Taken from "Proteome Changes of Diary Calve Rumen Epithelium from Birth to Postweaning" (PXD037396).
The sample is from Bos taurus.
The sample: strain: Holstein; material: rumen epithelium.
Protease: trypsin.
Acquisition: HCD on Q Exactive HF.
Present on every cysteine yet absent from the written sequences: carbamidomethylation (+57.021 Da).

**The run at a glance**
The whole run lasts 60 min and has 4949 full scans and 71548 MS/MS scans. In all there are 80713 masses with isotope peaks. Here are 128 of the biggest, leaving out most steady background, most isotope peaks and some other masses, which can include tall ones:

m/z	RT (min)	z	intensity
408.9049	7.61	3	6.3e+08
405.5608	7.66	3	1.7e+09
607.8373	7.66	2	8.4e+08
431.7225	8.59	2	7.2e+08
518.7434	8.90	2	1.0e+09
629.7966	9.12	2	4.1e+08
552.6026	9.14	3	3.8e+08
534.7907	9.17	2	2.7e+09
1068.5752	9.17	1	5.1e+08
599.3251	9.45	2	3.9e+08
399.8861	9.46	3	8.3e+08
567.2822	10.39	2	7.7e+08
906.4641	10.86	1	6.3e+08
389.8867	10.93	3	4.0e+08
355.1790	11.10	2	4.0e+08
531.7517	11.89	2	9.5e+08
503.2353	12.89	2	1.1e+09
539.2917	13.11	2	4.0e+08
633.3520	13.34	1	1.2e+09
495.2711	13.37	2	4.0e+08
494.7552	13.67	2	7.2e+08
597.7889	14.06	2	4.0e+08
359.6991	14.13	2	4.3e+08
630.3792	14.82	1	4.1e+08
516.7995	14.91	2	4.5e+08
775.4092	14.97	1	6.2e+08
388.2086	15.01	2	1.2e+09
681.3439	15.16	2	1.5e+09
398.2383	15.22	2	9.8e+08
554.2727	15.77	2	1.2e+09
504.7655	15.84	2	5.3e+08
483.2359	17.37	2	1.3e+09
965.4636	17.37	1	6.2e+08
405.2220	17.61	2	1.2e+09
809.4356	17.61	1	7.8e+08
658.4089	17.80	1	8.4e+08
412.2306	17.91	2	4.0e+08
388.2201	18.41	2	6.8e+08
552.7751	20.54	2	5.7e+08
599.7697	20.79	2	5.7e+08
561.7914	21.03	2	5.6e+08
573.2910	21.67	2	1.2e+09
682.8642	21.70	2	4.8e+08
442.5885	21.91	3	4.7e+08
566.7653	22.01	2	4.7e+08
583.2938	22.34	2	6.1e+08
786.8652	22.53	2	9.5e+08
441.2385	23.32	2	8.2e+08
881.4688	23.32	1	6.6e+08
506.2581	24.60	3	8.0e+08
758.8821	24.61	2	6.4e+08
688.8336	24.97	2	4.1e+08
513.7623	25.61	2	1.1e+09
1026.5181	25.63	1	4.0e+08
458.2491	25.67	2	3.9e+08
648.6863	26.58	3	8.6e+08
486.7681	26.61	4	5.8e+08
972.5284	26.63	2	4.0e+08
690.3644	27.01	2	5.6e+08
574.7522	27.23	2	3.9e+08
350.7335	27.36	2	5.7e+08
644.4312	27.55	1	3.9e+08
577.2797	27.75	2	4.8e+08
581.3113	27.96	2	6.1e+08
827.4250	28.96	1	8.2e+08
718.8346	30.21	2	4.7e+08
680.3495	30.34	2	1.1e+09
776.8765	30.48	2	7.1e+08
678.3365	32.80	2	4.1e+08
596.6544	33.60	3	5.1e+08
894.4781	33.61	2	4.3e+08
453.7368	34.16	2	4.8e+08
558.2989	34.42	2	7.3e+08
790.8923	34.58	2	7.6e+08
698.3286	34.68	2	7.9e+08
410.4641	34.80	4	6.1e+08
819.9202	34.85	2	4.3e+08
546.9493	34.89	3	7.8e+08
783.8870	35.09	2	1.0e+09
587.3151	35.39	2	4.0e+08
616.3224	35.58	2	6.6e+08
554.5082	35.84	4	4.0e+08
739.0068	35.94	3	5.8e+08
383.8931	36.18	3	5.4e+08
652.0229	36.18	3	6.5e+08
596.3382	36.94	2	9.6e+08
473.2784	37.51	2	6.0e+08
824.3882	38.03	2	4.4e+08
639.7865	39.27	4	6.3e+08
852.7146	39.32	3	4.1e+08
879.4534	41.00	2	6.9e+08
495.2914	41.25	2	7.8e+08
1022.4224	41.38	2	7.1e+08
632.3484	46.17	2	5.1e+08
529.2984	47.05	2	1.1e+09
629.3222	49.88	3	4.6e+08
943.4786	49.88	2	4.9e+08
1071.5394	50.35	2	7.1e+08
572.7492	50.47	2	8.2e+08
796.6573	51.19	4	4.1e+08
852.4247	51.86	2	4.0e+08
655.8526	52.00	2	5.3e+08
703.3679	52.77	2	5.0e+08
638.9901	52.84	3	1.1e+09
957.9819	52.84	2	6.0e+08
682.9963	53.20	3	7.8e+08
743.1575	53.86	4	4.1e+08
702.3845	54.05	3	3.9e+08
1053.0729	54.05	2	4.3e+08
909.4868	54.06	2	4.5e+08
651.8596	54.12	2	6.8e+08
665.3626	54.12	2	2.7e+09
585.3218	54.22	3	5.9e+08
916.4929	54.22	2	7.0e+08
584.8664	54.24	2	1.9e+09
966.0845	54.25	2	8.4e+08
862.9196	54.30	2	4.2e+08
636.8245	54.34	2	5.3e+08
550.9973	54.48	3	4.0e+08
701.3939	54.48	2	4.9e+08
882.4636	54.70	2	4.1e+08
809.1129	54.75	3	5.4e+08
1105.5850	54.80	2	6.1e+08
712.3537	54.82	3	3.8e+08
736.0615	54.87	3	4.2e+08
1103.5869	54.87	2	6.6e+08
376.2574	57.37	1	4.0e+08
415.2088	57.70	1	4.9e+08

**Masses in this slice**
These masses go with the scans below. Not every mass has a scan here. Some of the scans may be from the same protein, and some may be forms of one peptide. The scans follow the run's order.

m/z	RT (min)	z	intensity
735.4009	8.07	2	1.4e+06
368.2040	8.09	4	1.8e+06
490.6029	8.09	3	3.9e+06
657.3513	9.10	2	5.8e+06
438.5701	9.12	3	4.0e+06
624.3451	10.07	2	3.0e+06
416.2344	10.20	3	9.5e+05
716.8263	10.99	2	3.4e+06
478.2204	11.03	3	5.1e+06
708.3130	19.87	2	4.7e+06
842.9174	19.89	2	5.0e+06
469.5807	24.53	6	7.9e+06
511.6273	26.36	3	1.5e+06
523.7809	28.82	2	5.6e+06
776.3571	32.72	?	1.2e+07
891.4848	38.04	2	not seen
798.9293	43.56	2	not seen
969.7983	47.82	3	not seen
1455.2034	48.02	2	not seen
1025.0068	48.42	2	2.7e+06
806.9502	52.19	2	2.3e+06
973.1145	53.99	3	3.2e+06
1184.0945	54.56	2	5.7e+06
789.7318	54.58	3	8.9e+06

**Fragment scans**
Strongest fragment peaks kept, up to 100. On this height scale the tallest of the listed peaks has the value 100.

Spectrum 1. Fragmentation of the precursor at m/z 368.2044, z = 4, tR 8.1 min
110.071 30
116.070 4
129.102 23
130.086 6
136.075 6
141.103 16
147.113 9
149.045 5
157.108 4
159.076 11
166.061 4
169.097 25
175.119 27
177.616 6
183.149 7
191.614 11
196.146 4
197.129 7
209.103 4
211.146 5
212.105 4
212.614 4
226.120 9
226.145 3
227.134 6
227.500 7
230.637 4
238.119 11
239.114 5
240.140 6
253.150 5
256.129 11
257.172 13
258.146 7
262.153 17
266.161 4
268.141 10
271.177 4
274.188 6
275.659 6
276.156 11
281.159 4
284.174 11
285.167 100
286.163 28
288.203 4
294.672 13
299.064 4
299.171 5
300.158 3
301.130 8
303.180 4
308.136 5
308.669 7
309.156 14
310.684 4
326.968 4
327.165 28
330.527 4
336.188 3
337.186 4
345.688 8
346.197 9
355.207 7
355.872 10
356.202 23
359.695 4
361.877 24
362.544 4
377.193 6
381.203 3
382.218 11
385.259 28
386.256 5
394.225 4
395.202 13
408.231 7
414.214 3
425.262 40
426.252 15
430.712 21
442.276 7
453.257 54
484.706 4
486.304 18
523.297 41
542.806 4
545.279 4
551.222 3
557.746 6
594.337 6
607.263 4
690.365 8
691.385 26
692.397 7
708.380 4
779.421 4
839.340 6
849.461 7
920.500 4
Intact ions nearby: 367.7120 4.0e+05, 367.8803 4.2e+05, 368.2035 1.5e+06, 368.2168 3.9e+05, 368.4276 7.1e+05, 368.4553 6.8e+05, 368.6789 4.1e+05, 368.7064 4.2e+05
Top candidate: RGAPAPASAPAPAAHK
Reliability: very high, 99%
From: H1.10 linker histone (H1-10, F1MMU4)
Fragment annotation: 110.071 [immonium H] | 129.102 [y1-H2O] | 130.086 [y1-NH3] | 147.113 [y1] | 191.614 [b4²⁺] | 226.120 [GAP internal] | 227.134 [b5²⁺] | 238.119 [PAS-H2O internal] | 256.129 [PAS internal] | 257.172 [a3] | 262.153 [y5²⁺] | 266.161 [y2-H2O] | 268.141 [b3-NH3] | 275.659 [b6²⁺] | 284.174 [y2] | 285.167 [b3] | 327.165 [APAS internal] | 337.186 [APAP internal] | 345.688 [b8-H2O²⁺] | 346.197 [y7²⁺] | 355.207 [y3] | 377.193 [PAAH internal] | 381.203 [b9-H2O²⁺] | 382.218 [b4] | 425.262 [a5] | 426.252 [y4] | 453.257 [b5] | 523.297 [y5] | 594.337 [y6] | 690.365 [b8-H2O] | 691.385 [y7] | 708.380 [b8] | 779.421 [b9] | 849.461 [y9] | 920.500 [y10]

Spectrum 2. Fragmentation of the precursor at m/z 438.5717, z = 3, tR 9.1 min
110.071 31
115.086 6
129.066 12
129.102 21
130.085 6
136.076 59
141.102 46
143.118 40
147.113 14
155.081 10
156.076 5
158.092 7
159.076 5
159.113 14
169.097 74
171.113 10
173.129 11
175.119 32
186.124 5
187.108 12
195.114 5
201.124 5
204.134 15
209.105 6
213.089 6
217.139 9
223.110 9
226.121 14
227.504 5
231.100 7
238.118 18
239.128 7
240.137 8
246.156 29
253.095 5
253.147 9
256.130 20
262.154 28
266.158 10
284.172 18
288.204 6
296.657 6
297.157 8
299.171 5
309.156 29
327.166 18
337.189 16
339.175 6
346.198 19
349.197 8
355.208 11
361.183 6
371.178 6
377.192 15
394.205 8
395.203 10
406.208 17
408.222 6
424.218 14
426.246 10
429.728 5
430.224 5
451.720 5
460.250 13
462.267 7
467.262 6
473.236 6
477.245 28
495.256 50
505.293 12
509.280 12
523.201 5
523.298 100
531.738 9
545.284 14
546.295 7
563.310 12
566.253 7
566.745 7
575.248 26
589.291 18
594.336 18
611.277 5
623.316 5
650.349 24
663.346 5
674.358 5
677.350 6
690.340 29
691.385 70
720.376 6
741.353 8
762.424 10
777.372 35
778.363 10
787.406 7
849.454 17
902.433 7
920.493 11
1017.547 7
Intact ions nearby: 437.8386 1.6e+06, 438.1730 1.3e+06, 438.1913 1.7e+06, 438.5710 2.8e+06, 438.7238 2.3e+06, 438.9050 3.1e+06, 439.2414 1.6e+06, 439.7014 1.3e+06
Compared with scan 1, this peptide measures about 156.10 Da lighter. Shared peaks include that scan's y4, y5, y5²⁺, y6, y7, y7²⁺, y9 and y10. Shifted by that mass: that scan's b4 to 226.121 (b3 here), b5 to 297.157 (b4 here), b9 to 623.316 (b8 here).
Top candidate: GAPAPASAPAPAAHK
Reliability: very high, 99%
From: H1.10 linker histone (H1-10, F1MMU4)
Fragment annotation: 110.071 [immonium H] | 129.066 [b2] | 129.102 [y1-H2O] | 130.085 [y1-NH3] | 147.113 [y1] | 226.121 [b3] | 238.118 [PAS-H2O internal] | 256.130 [PAS internal] | 262.154 [y5²⁺] | 284.172 [y2] | 297.157 [b4] | 327.166 [APAS internal] | 337.189 [APAP internal] | 346.198 [y7²⁺] | 355.208 [y3] | 377.192 [PAAH internal] | 394.205 [b5] | 408.222 [PAPAA internal] | 424.218 [PAPAS internal] | 426.246 [y4] | 495.256 [PAPASA internal] | 509.280 [y11²⁺] | 523.298 [y5] | 545.284 [PAPAAH internal] | 594.336 [y6] | 623.316 [b8] | 674.358 [y7-NH3] | 691.385 [y7] | 720.376 [b9] | 762.424 [y8] | 849.454 [y9] | 920.493 [y10] | 1017.547 [y11]
Apparently also in the isolation window: YSCDHSTSLSR [z=3] - 175.119 [y1] | 462.267 [y4] | 650.349 [y6] | 787.406 [y7] | 902.433 [y8]

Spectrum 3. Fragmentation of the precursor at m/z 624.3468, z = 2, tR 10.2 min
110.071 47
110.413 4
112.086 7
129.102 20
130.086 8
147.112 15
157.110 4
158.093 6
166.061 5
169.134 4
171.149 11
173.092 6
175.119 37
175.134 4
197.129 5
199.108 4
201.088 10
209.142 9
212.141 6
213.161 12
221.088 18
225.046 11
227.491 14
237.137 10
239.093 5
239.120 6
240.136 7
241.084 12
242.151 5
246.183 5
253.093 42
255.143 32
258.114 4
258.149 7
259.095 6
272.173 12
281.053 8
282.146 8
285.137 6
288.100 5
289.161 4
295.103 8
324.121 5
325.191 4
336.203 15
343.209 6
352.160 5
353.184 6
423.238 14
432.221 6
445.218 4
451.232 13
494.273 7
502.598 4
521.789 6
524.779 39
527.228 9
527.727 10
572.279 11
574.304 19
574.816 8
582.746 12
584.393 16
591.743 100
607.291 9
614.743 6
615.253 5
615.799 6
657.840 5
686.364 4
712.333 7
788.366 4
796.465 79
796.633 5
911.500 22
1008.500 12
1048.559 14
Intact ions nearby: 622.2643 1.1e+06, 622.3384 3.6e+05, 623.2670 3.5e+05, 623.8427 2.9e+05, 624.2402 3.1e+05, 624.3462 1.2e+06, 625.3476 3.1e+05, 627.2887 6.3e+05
Top candidate: VVHDPDKLAPR via the M+1 peak
Reliability: very high, 99%
From: Mitochondrial inner membrane protein OXA1L (OXA1L, Q3SYV3)
Fragment annotation: 110.071 [immonium H] | 112.086 [immonium R-NH3] | 157.110 [y1-H2O] | 158.093 [y1-NH3] | 171.149 [a2] | 175.119 [y1] | 255.143 [y2-NH3] | 272.173 [y2] | 336.203 [b3] | 343.209 [y3] | 352.160 [VHD internal] | 423.238 [a4] | 451.232 [b4] | 524.779 [y9²⁺] | 574.304 [y10²⁺] | 584.393 [y5] | 796.465 [y7] | 911.500 [y8] | 1048.559 [y9]

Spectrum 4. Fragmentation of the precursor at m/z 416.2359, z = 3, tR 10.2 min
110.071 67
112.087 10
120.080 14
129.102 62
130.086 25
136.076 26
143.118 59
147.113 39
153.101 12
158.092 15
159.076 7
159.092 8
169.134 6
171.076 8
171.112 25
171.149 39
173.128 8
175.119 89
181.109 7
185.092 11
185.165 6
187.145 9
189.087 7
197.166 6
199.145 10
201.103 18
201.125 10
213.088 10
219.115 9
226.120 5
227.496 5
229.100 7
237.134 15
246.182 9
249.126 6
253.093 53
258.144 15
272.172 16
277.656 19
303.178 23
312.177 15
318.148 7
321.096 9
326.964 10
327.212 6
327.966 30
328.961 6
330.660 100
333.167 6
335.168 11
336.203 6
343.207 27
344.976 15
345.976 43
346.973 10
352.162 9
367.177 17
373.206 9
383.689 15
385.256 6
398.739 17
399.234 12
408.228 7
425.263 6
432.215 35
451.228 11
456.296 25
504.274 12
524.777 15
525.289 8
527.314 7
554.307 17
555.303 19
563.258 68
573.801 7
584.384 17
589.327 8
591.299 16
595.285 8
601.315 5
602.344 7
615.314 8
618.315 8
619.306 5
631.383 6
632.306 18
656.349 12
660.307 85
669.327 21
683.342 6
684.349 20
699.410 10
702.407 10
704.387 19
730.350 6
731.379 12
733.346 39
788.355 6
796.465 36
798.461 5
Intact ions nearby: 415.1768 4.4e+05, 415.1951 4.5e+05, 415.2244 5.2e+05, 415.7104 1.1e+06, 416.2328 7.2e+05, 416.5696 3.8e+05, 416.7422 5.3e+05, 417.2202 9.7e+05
Top candidate: VVHDPDKLAPR
Reliability: very high, 99%
From: Mitochondrial inner membrane protein OXA1L (OXA1L, Q3SYV3)
Fragment annotation: 110.071 [immonium H] | 112.087 [immonium R-NH3] | 158.092 [y1-NH3] | 171.149 [a2] | 175.119 [y1] | 199.145 [b2] | 226.120 [b4²⁺] | 272.172 [y2] | 336.203 [b3] | 343.207 [y3] | 352.162 [VHD internal] | 398.739 [y7²⁺] | 451.228 [b4] | 456.296 [y4] | 524.777 [y9²⁺] | 584.384 [y5] | 699.410 [y6] | 796.465 [y7]

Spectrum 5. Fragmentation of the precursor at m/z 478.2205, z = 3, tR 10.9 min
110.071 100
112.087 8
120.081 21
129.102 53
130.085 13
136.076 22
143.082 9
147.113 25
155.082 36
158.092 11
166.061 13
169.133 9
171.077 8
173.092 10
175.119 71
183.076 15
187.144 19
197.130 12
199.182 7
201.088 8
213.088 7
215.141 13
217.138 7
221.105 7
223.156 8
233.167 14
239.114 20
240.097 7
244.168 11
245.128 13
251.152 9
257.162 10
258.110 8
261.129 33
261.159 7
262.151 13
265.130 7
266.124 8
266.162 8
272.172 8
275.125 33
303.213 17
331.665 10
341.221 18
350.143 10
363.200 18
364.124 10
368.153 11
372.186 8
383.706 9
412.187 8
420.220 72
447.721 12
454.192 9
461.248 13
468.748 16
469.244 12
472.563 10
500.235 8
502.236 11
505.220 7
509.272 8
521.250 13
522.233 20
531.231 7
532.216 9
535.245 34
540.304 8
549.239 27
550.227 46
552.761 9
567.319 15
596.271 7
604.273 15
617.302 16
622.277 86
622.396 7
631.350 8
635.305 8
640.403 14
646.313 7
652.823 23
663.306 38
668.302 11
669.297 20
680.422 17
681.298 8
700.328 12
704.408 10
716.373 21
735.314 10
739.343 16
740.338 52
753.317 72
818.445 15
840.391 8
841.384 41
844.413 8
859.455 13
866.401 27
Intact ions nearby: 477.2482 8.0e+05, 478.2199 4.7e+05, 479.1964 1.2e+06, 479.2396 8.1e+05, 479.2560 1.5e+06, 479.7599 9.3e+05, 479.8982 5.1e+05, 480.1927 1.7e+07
Top candidate: QAETHLMSDGTSR
Reliability: very high, 99%
From: Alcohol dehydrogenase 6 (class V) (ADH6, A0ABI0P400)
Fragment annotation: 110.071 [immonium H] | 112.087 [immonium R-NH3] | 158.092 [y1-NH3] | 173.092 [AE-CO internal] | 175.119 [y1] | 183.076 [b2-NH3] | 201.088 [AE internal] | 221.105 [TH-H2O internal] | 223.156 [HL-CO internal] | 239.114 [TH internal] | 245.128 [y2-NH3] | 251.152 [HL internal] | 262.151 [y2] | 275.125 [b5-H2O²⁺] | 331.665 [b6-H2O²⁺] | 363.200 [y3] | 368.153 [y7-H2O²⁺] | 412.187 [b4-H2O] | 420.220 [y4] | 502.236 [y9²⁺] | 535.245 [y5] | 549.239 [b5-H2O] | 550.227 [b5-NH3] | 552.761 [y10²⁺] | 604.273 [y6-H2O] | 622.277 [y6] | 663.306 [b6-NH3] | 735.314 [y7-H2O] | 753.317 [y7] | 866.401 [y8]

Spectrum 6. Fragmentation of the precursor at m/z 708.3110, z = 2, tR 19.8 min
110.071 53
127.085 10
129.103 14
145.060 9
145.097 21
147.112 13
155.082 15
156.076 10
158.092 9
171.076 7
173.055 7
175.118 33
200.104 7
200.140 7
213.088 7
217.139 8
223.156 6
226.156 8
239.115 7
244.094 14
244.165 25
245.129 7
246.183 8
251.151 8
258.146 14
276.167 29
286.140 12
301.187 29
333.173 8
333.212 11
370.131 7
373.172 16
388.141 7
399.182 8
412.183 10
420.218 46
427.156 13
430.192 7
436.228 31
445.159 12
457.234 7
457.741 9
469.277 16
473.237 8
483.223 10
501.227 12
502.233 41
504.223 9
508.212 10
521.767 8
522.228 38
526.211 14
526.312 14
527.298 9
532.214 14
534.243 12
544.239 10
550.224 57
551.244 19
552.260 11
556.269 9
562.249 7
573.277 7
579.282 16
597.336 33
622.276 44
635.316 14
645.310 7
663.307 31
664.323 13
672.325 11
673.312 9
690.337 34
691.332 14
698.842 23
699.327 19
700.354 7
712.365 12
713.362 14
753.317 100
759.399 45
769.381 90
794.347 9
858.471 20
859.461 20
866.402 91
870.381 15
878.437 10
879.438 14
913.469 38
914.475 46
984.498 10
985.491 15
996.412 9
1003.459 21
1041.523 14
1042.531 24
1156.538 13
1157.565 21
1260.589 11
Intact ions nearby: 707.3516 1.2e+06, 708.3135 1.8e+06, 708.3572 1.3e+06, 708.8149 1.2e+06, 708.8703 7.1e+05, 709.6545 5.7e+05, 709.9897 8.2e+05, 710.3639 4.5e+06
Compared with scan 5, the neutral mass is about 17.03 Da lighter. Shared peaks include scan 5's y1, y4, y6, y7, y8 and y9²⁺.
Top candidate: (pyro)-QAETHLMSDGTSR
Reliability: very high, 99%
From: Alcohol dehydrogenase 6 (class V) (ADH6, A0ABI0P400)
Fragment annotation: 110.071 [immonium H] | 155.082 [a2] | 158.092 [y1-NH3] | 175.118 [y1] | 420.218 [y4] | 502.233 [y9²⁺] | 522.228 [a5] | 532.214 [b5-H2O] | 544.239 [y10-NH3²⁺] | 550.224 [b5] | 622.276 [y6] | 635.316 [a6] | 663.307 [b6] | 753.317 [y7] | 794.347 [b7] | 866.402 [y8] | 996.412 [b9] | 1003.459 [y9]

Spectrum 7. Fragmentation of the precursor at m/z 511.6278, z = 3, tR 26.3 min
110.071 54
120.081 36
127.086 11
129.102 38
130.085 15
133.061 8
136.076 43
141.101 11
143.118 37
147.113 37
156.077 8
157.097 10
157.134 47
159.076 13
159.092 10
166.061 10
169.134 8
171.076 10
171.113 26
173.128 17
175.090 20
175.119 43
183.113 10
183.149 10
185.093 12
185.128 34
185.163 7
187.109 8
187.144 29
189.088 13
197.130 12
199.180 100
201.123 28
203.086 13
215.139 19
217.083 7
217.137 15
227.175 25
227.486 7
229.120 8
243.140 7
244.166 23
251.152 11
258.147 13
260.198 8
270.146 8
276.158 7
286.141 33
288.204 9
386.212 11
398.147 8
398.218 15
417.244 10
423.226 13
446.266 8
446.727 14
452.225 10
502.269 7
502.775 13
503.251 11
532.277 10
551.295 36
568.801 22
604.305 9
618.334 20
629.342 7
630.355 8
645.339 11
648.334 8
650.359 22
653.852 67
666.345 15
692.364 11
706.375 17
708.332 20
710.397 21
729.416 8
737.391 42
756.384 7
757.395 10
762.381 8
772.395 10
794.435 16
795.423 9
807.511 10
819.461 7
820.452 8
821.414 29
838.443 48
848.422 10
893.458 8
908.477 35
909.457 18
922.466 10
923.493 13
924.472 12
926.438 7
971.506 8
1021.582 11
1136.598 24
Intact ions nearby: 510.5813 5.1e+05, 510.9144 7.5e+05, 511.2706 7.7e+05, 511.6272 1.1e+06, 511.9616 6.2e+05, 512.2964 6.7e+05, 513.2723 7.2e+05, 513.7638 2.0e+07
Top candidate: IIAVDINKDKFEK
Reliability: very high, 99%
From: Alcohol dehydrogenase 6 (class V) (ADH6, A0ABI0P400)
Fragment annotation: 120.081 [immonium F] | 129.102 [y1-H2O] | 130.085 [y1-NH3] | 147.113 [y1] | 199.180 [a2] | 227.175 [b2] | 258.147 [y2-H2O] | 276.158 [y2] | 286.141 [AVD internal] | 423.226 [y3] | 502.775 [y8-NH3²⁺] | 568.801 [y9²⁺] | 618.334 [y10²⁺] | 645.339 [y11-NH3²⁺] | 648.334 [y5-H2O] | 653.852 [y11²⁺] | 666.345 [y5] | 710.397 [y12²⁺] | 794.435 [y6] | 908.477 [y7] | 1021.582 [y8] | 1136.598 [y9]

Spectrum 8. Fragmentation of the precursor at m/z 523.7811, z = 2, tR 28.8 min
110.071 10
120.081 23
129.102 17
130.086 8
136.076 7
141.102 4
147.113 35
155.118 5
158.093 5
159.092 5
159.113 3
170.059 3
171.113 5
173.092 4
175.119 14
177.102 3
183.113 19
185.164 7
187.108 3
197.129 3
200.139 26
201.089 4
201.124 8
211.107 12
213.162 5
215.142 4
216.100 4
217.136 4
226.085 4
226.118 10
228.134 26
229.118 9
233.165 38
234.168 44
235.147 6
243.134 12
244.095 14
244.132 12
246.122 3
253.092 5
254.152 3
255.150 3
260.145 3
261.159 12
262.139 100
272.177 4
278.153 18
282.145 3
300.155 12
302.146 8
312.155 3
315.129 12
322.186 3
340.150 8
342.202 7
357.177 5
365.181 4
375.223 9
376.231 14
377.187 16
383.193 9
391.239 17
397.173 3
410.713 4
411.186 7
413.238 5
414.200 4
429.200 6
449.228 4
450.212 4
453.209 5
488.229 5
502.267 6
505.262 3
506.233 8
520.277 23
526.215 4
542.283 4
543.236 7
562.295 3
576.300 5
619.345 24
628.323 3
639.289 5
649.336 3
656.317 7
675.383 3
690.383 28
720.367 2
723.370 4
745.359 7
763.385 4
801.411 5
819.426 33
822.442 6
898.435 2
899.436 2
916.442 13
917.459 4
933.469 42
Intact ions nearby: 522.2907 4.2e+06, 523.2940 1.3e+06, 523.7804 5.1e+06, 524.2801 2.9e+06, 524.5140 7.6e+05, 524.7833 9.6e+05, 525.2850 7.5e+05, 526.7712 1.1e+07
Top candidate: INEAVELMK
Reliability: very high, 99%
From: Alcohol dehydrogenase 6 (class V) (ADH6, A0ABI0P400)
Fragment annotation: 129.102 [y1-H2O] | 130.086 [y1-NH3] | 147.113 [y1] | 200.139 [a2] | 211.107 [b2-NH3] | 228.134 [b2] | 278.153 [y2] | 282.145 [EAV-H2O internal] | 300.155 [EAV internal] | 315.129 [NEA internal] | 340.150 [b3-NH3] | 342.202 [VEL internal] | 357.177 [b3] | 391.239 [y3] | 411.186 [b4-NH3] | 413.238 [AVEL internal] | 414.200 [NEAV internal] | 429.200 [EAVE internal] | 502.267 [y4-H2O] | 520.277 [y4] | 619.345 [y5] | 639.289 [b6-NH3] | 656.317 [b6] | 690.383 [y6] | 801.411 [y7-H2O] | 819.426 [y7] | 916.442 [y8-NH3] | 933.469 [y8]

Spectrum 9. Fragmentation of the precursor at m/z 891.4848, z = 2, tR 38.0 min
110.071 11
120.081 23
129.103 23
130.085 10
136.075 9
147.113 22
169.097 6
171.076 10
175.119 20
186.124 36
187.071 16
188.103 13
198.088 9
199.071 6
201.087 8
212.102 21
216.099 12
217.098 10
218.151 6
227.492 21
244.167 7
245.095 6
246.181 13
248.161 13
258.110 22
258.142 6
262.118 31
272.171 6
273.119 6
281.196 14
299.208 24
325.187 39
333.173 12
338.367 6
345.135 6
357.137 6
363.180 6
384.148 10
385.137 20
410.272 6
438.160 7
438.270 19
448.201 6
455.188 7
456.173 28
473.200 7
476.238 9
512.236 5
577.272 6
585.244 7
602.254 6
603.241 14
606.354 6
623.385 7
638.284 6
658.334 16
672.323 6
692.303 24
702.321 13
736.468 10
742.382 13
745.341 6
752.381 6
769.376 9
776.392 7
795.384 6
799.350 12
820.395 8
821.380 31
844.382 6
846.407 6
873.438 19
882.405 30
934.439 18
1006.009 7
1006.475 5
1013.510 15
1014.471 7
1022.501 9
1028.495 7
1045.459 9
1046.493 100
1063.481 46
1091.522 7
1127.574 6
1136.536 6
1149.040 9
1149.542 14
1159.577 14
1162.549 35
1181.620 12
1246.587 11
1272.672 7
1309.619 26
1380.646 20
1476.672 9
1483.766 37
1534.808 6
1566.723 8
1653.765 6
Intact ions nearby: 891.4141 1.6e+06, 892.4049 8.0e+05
Top candidate: GKIPNLLPEGSVDVDTK
Reliability: very high, 99%
From: Uncharacterized protein (LOC281376, F1MG91)
Fragment annotation: 129.103 [y1-H2O] | 130.085 [y1-NH3] | 147.113 [y1] | 169.097 [b2-NH3] | 186.124 [b2] | 248.161 [y2] | 281.196 [b3-H2O] | 299.208 [b3] | 325.187 [IPN internal] | 438.270 [IPNL internal] | 577.272 [y5] | 606.354 [b6-NH3] | 623.385 [b6] | 658.334 [y6-H2O] | 736.468 [b7] | 742.382 [y14²⁺] | 820.395 [y8] | 1028.495 [y10-H2O] | 1046.493 [y10] | 1159.577 [y11] | 1272.672 [y12] | 1483.766 [y14] | 1534.808 [b15]
Apparently also in the isolation window: QSGEAFVELESEDDVK [z=2] - 216.099 [b2] | 246.181 [y2] | 273.119 [b3] | 473.200 [b5] | 692.303 [y6] | 934.439 [y8] | 1063.481 [y9] | 1162.549 [y10] | 1309.619 [y11] | 1380.646 [y12]

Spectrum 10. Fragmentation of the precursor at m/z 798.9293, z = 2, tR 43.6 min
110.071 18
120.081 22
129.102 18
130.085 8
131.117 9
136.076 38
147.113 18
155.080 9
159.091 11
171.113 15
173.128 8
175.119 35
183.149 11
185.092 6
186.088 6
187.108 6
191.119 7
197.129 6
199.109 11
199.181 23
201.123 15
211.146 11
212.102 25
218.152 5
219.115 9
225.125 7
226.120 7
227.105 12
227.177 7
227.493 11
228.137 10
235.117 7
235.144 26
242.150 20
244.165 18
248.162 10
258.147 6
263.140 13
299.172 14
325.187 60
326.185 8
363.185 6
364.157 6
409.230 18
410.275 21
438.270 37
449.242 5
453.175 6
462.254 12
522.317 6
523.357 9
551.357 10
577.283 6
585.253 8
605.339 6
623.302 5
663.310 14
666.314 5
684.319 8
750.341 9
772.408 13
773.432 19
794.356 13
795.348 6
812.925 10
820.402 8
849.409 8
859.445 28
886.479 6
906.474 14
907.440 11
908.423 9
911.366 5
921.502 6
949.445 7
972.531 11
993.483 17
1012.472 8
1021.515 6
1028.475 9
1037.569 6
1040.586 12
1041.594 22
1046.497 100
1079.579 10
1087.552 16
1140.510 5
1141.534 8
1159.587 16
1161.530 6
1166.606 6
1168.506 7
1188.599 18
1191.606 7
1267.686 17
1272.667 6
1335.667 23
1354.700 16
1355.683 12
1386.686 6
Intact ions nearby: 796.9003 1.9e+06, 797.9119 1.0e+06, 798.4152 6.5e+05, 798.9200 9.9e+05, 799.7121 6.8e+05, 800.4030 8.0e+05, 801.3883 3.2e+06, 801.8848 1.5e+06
Relative to scan 9, the neutral mass is about 185.11 Da lighter. The peaks in common include that scan's y1, y2, y5, y8, y10, y11 and y12. Moved by the same mass: that scan's b6 to 438.270 (b4 here), b7 to 551.357 (b5 here).
Top candidate: IPNLLPEGSVDVDTK
Reliability: very high, 99%
From: Uncharacterized protein (LOC281376, F1MG91)
Fragment annotation: 129.102 [y1-H2O] | 130.085 [y1-NH3] | 147.113 [y1] | 183.149 [a2] | 211.146 [b2] | 248.162 [y2] | 325.187 [b3] | 363.185 [y3] | 410.275 [a4] | 438.270 [b4] | 462.254 [y4] | 523.357 [a5] | 551.357 [b5] | 577.283 [y5] | 585.253 [PEGSVD internal] | 820.402 [y8] | 921.502 [b9] | 949.445 [y9] | 1028.475 [y10-H2O] | 1046.497 [y10] | 1159.587 [y11] | 1272.667 [y12]

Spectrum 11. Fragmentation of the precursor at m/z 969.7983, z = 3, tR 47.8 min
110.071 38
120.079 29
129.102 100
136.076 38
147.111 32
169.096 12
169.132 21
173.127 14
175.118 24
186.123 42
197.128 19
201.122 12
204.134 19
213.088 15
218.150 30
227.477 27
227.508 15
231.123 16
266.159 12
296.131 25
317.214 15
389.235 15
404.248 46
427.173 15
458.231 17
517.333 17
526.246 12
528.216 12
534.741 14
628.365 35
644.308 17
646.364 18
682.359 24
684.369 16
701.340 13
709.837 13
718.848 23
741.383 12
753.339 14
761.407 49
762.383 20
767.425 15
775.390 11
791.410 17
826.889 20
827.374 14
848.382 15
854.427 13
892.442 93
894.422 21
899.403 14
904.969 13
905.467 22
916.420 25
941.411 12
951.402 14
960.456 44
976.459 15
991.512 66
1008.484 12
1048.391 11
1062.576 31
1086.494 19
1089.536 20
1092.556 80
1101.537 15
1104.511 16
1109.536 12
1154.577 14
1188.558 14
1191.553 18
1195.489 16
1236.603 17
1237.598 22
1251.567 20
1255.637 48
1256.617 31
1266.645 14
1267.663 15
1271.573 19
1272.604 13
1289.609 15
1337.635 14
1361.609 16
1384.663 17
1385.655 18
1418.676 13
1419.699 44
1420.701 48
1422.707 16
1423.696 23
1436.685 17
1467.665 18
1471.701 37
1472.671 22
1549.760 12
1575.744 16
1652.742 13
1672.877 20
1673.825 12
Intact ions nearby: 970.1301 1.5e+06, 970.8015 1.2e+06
Top candidate: GKPVYHFGNTSTFSEYTVMDEISVAK
Reliability: very high, 99%
From: Alcohol dehydrogenase 6 (class V) (ADH6, A0ABI0P400)
Fragment annotation: 110.071 [immonium H] | 120.079 [immonium F] | 129.102 [y1-H2O] | 136.076 [immonium Y] | 147.111 [y1] | 169.096 [b2-NH3] | 169.132 [PV-CO internal] | 186.123 [b2] | 197.128 [PV internal] | 201.122 [y2-NH3] | 218.150 [y2] | 317.214 [y3] | 404.248 [y4] | 517.333 [y5] | 628.365 [y6-H2O] | 646.364 [y6] | 682.359 [b6] | 701.340 [PVYHFG internal] | 709.837 [b13-H2O²⁺] | 718.848 [b13²⁺] | 761.407 [y7] | 762.383 [b14²⁺] | 826.889 [b15²⁺] | 892.442 [y8] | 899.403 [b16-H2O²⁺] | 991.512 [y9] | 1008.484 [b18²⁺] | 1092.556 [y10] | 1101.537 [b10] | 1104.511 [y20-H2O²⁺] | 1188.558 [b11] | 1237.598 [y11-H2O] | 1255.637 [y11] | 1272.604 [b12-NH3] | 1289.609 [b12] | 1384.663 [y12] | 1385.655 [y12+i] | 1418.676 [b13-H2O] | 1436.685 [b13] | 1471.701 [y13] | 1652.742 [b15]

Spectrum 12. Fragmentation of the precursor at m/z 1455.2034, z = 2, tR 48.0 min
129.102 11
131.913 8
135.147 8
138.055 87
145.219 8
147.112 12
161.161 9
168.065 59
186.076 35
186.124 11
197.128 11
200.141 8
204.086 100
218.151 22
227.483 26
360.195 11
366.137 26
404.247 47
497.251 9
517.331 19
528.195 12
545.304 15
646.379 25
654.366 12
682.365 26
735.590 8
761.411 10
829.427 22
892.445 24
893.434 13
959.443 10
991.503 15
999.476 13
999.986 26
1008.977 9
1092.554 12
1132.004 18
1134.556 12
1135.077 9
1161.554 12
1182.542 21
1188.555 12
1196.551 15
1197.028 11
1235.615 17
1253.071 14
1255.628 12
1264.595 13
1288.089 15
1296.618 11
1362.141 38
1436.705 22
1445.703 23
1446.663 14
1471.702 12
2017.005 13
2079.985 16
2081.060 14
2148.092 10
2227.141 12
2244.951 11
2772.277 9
Top candidate: GKPVYHFGN(deam)TSTFSEYTVMDEISVAK via the M+1 peak
Reliability: high, 90%
From: Alcohol dehydrogenase 6 (class V) (ADH6, A0ABI0P400)
Fragment annotation: 129.102 [y1-H2O] | 147.112 [y1] | 186.124 [b2] | 200.141 [y2-H2O] | 218.151 [y2] | 360.195 [PVY internal] | 404.247 [y4] | 497.251 [PVYH internal] | 517.331 [y5] | 545.304 [b5] | 646.379 [y6] | 682.365 [b6] | 761.411 [y7] | 829.427 [b7] | 892.445 [y8] | 959.443 [b17²⁺] | 991.503 [y9] | 1008.977 [b18²⁺] | 1092.554 [y10] | 1132.004 [b20²⁺] | 1182.542 [y21²⁺] | 1253.071 [b22²⁺] | 1255.628 [y11] | 1288.089 [b23-NH3²⁺] | 1362.141 [y24²⁺] | 1445.703 [precursor-H2O²⁺] | 1471.702 [y13] | 2244.951 [b20-H2O]

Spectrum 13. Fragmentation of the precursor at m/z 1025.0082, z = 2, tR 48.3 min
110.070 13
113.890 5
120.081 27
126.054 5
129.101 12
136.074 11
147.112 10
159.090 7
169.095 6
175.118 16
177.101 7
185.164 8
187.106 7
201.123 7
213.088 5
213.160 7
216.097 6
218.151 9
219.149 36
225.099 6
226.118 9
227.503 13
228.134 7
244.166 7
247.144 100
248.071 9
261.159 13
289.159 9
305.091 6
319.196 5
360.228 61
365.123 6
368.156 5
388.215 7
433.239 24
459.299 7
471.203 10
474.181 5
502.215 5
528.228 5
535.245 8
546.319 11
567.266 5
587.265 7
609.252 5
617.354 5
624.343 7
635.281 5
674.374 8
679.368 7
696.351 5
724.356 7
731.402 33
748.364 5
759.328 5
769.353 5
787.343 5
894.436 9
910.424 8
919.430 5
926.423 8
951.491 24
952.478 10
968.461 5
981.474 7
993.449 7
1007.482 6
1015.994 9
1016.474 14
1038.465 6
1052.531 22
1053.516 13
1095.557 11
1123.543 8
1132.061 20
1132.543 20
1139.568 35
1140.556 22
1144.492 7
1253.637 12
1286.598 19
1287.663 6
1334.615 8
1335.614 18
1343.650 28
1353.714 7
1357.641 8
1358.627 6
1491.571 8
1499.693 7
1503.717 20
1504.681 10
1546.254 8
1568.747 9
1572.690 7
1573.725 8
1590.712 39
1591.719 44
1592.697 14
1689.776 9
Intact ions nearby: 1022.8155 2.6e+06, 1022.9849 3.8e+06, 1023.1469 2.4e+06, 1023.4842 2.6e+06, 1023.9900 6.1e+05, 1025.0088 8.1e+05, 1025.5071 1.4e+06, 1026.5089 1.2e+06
Top candidate: VFLVSCGFSTGYGGAINTAK
Reliability: very high, 99%
From: Alcohol dehydrogenase 6 (class V) (ADH6, A0ABI0P400)
Fragment annotation: 120.081 [immonium F] | 129.101 [y1-H2O] | 136.074 [immonium Y] | 147.112 [y1] | 169.095 [VS-H2O internal] | 185.164 [LV-CO internal] | 187.106 [VS internal] | 201.123 [y2-NH3] | 213.160 [LV internal] | 216.097 [NT internal] | 218.151 [y2] | 219.149 [a2] | 228.134 [IN internal] | 247.144 [b2] | 248.071 [SC internal] | 261.159 [FL internal] | 305.091 [SCG internal] | 319.196 [y3] | 360.228 [b3] | 365.123 [CGF internal] | 433.239 [y4] | 459.299 [b4] | 546.319 [b5] | 617.354 [y6] | 674.374 [y7] | 731.402 [y8] | 787.343 [y16-NH3²⁺] | 951.491 [y10] | 1015.994 [precursor-H2O²⁺] | 1052.531 [y11] | 1139.568 [y12] | 1343.650 [y14] | 1357.641 [b13-H2O] | 1503.717 [b15] | 1572.690 [y16-H2O] | 1573.725 [y16-NH3] | 1590.712 [y16] | 1591.719 [y16+i] | 1689.776 [y17]

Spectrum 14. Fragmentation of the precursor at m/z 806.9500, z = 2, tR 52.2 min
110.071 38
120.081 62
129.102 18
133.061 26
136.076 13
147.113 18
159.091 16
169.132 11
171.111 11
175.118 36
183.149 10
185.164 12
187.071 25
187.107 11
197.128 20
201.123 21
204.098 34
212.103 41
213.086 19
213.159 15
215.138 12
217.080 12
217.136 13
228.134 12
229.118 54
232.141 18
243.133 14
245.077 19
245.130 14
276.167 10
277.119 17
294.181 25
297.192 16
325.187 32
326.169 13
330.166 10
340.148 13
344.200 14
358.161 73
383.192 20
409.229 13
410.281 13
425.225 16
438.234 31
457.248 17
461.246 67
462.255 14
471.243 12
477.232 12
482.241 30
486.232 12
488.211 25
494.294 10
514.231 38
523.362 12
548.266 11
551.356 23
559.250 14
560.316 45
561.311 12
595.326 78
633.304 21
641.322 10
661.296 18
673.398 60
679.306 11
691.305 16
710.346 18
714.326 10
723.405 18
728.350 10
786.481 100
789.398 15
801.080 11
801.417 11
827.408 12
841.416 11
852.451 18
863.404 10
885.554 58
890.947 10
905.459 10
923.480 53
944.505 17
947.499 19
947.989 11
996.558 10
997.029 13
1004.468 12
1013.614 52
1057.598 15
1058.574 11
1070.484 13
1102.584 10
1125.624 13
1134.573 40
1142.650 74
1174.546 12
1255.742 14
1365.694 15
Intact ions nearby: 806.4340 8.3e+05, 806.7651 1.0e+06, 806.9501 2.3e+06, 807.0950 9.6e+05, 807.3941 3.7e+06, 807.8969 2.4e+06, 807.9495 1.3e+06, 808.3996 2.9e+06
Top candidate: LDEIEQVILVGGATR
Reliability: very high, 99%
From: Hypoxia up-regulated protein 1 (HYOU1, A0A3Q1MJM1)
Fragment annotation: 175.118 [y1] | 201.123 [a2] | 229.118 [b2] | 276.167 [y2] | 330.166 [a3] | 340.148 [b3-H2O] | 358.161 [b3] | 461.246 [y5] | 471.243 [b4] | 560.316 [y6] | 673.398 [y7] | 728.350 [b6] | 786.481 [y8] | 827.408 [b7] | 885.554 [y9] | 923.480 [b8-NH3] | 1013.614 [y10] | 1125.624 [y11-NH3] | 1142.650 [y11] | 1255.742 [y12]

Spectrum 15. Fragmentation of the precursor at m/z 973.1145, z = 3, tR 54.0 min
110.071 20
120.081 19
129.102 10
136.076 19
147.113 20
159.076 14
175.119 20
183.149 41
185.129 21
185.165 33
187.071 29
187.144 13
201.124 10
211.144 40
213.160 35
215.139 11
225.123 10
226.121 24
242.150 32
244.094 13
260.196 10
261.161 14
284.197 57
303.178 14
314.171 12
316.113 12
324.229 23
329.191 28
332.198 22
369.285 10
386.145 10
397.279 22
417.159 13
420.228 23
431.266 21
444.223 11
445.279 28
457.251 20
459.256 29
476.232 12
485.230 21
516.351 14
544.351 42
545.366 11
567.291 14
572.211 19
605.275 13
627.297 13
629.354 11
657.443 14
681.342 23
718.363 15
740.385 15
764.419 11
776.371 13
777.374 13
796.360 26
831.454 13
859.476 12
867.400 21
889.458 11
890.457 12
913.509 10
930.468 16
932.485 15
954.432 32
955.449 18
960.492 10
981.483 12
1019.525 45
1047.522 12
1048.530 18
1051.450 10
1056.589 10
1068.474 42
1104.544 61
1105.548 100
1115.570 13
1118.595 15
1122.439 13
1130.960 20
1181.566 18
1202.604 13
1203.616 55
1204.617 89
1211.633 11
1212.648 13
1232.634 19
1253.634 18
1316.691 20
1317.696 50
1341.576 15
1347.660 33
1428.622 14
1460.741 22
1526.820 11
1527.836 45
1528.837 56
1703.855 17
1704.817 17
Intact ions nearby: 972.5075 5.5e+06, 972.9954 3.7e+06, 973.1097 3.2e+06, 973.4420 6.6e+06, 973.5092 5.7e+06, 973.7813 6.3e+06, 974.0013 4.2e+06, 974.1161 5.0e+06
Top candidate: VIALFLPQCGECTSCLNSADNFCIK
Reliability: very high, 99%
From: Alcohol dehydrogenase 6 (class V) (ADH6, A0ABI0P400)
Fragment annotation: 120.081 [immonium F] | 129.102 [y1-H2O] | 147.113 [y1] | 185.165 [a2] | 213.160 [b2] | 260.196 [y2] | 284.197 [b3] | 332.198 [ALF internal] | 369.285 [a4] | 397.279 [b4] | 420.228 [y3] | 445.279 [IALF internal] | 516.351 [a5] | 544.351 [b5] | 567.291 [y4] | 572.211 [PQCGE internal] | 657.443 [b6] | 681.342 [y5] | 796.360 [y6] | 867.400 [y7] | 954.432 [y8] | 1051.450 [y9-NH3] | 1068.474 [y9] | 1122.439 [y19-NH3²⁺] | 1130.960 [y19²⁺] | 1181.566 [y10] | 1341.576 [y11] | 1428.622 [y12]

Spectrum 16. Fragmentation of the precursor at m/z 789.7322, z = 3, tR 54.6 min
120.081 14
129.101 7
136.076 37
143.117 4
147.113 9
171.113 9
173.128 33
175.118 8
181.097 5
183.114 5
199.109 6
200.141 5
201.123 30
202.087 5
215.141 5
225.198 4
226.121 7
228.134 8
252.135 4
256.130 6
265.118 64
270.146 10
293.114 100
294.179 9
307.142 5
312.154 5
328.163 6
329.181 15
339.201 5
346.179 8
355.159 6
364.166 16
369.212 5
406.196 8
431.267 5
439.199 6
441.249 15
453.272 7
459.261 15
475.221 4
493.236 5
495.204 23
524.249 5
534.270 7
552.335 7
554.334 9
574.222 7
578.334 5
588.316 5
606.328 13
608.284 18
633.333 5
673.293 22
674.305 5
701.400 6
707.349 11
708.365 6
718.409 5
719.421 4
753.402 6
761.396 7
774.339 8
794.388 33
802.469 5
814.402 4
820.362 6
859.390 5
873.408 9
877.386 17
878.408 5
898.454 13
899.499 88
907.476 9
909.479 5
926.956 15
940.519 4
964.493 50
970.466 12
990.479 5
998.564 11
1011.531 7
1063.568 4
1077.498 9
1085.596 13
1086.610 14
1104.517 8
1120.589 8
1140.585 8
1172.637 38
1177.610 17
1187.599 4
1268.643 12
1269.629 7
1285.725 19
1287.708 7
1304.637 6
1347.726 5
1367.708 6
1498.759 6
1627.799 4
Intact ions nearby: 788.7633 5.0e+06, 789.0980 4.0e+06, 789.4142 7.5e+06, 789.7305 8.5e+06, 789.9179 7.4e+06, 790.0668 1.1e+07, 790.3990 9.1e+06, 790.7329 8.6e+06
Top candidate: VTPGSTCAVFGLGGVGLSVIMGCK
Reliability: very high, 99%
From: Alcohol dehydrogenase 6 (class V) (ADH6, A0ABI0P400)
Fragment annotation: 120.081 [immonium F] | 129.101 [y1-H2O] | 147.113 [y1] | 173.128 [a2] | 183.114 [b2-H2O] | 201.123 [b2] | 228.134 [GLG internal] | 256.130 [TPG internal] | 307.142 [y2] | 364.166 [y3] | 495.204 [y4] | 608.284 [y5] | 707.349 [y6] | 774.339 [b8] | 794.388 [y7] | 873.408 [b9] | 907.476 [y8] | 964.493 [y9] | 1063.568 [y10] | 1077.498 [b11] | 1120.589 [y11] | 1177.610 [y12] | 1304.637 [b14] | 1347.726 [y14]

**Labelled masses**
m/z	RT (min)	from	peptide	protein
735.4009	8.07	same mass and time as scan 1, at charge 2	RGAPAPASAPAPAAHK	H1-10
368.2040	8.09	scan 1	RGAPAPASAPAPAAHK	H1-10
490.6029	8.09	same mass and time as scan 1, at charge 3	RGAPAPASAPAPAAHK	H1-10
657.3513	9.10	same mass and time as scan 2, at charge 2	GAPAPASAPAPAAHK	H1-10
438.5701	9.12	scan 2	GAPAPASAPAPAAHK	H1-10
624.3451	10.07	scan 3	VVHDPDKLAPR via the M+1 peak	OXA1L
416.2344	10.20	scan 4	VVHDPDKLAPR	OXA1L
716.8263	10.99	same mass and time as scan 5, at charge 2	QAETHLMSDGTSR	ADH6
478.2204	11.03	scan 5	QAETHLMSDGTSR	ADH6
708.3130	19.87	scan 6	(pyro)-QAETHLMSDGTSR	ADH6
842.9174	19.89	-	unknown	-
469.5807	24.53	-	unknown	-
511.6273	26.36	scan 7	IIAVDINKDKFEK	ADH6
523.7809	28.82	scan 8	INEAVELMK	ADH6
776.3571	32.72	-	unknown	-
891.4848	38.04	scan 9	GKIPNLLPEGSVDVDTK	Uncharacterized protein (F1MG91)
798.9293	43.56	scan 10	IPNLLPEGSVDVDTK	Uncharacterized protein (F1MG91)
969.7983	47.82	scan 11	GKPVYHFGNTSTFSEYTVMDEISVAK	ADH6
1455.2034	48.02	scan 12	GKPVYHFGN(deam)TSTFSEYTVMDEISVAK via the M+1 peak	ADH6
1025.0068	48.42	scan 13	VFLVSCGFSTGYGGAINTAK	ADH6
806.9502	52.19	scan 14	LDEIEQVILVGGATR	HYOU1
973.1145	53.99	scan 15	VIALFLPQCGECTSCLNSADNFCIK	ADH6
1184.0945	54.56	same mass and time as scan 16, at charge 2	VTPGSTCAVFGLGGVGLSVIMGCK	ADH6
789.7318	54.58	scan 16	VTPGSTCAVFGLGGVGLSVIMGCK	ADH6

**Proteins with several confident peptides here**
- Scans 1 and 2: 2 peptides of H1.10 linker histone (H1-10, F1MMU4). These scans cover residues 265-280 of its 350 residues.
- Scans 5, 6, 7, 8, 11, 12, 13, 15 and 16: 7 peptides of Alcohol dehydrogenase 6 (class V) (ADH6, A0ABI0P400). These scans cover residues 92-116, 119-131, 136-161, 171-214, 221-233 and 356-364 of its 427 residues.
- Scans 9 and 10: 2 peptides of Uncharacterized protein (LOC281376, F1MG91). These scans cover residues 180-196 of its 416 residues.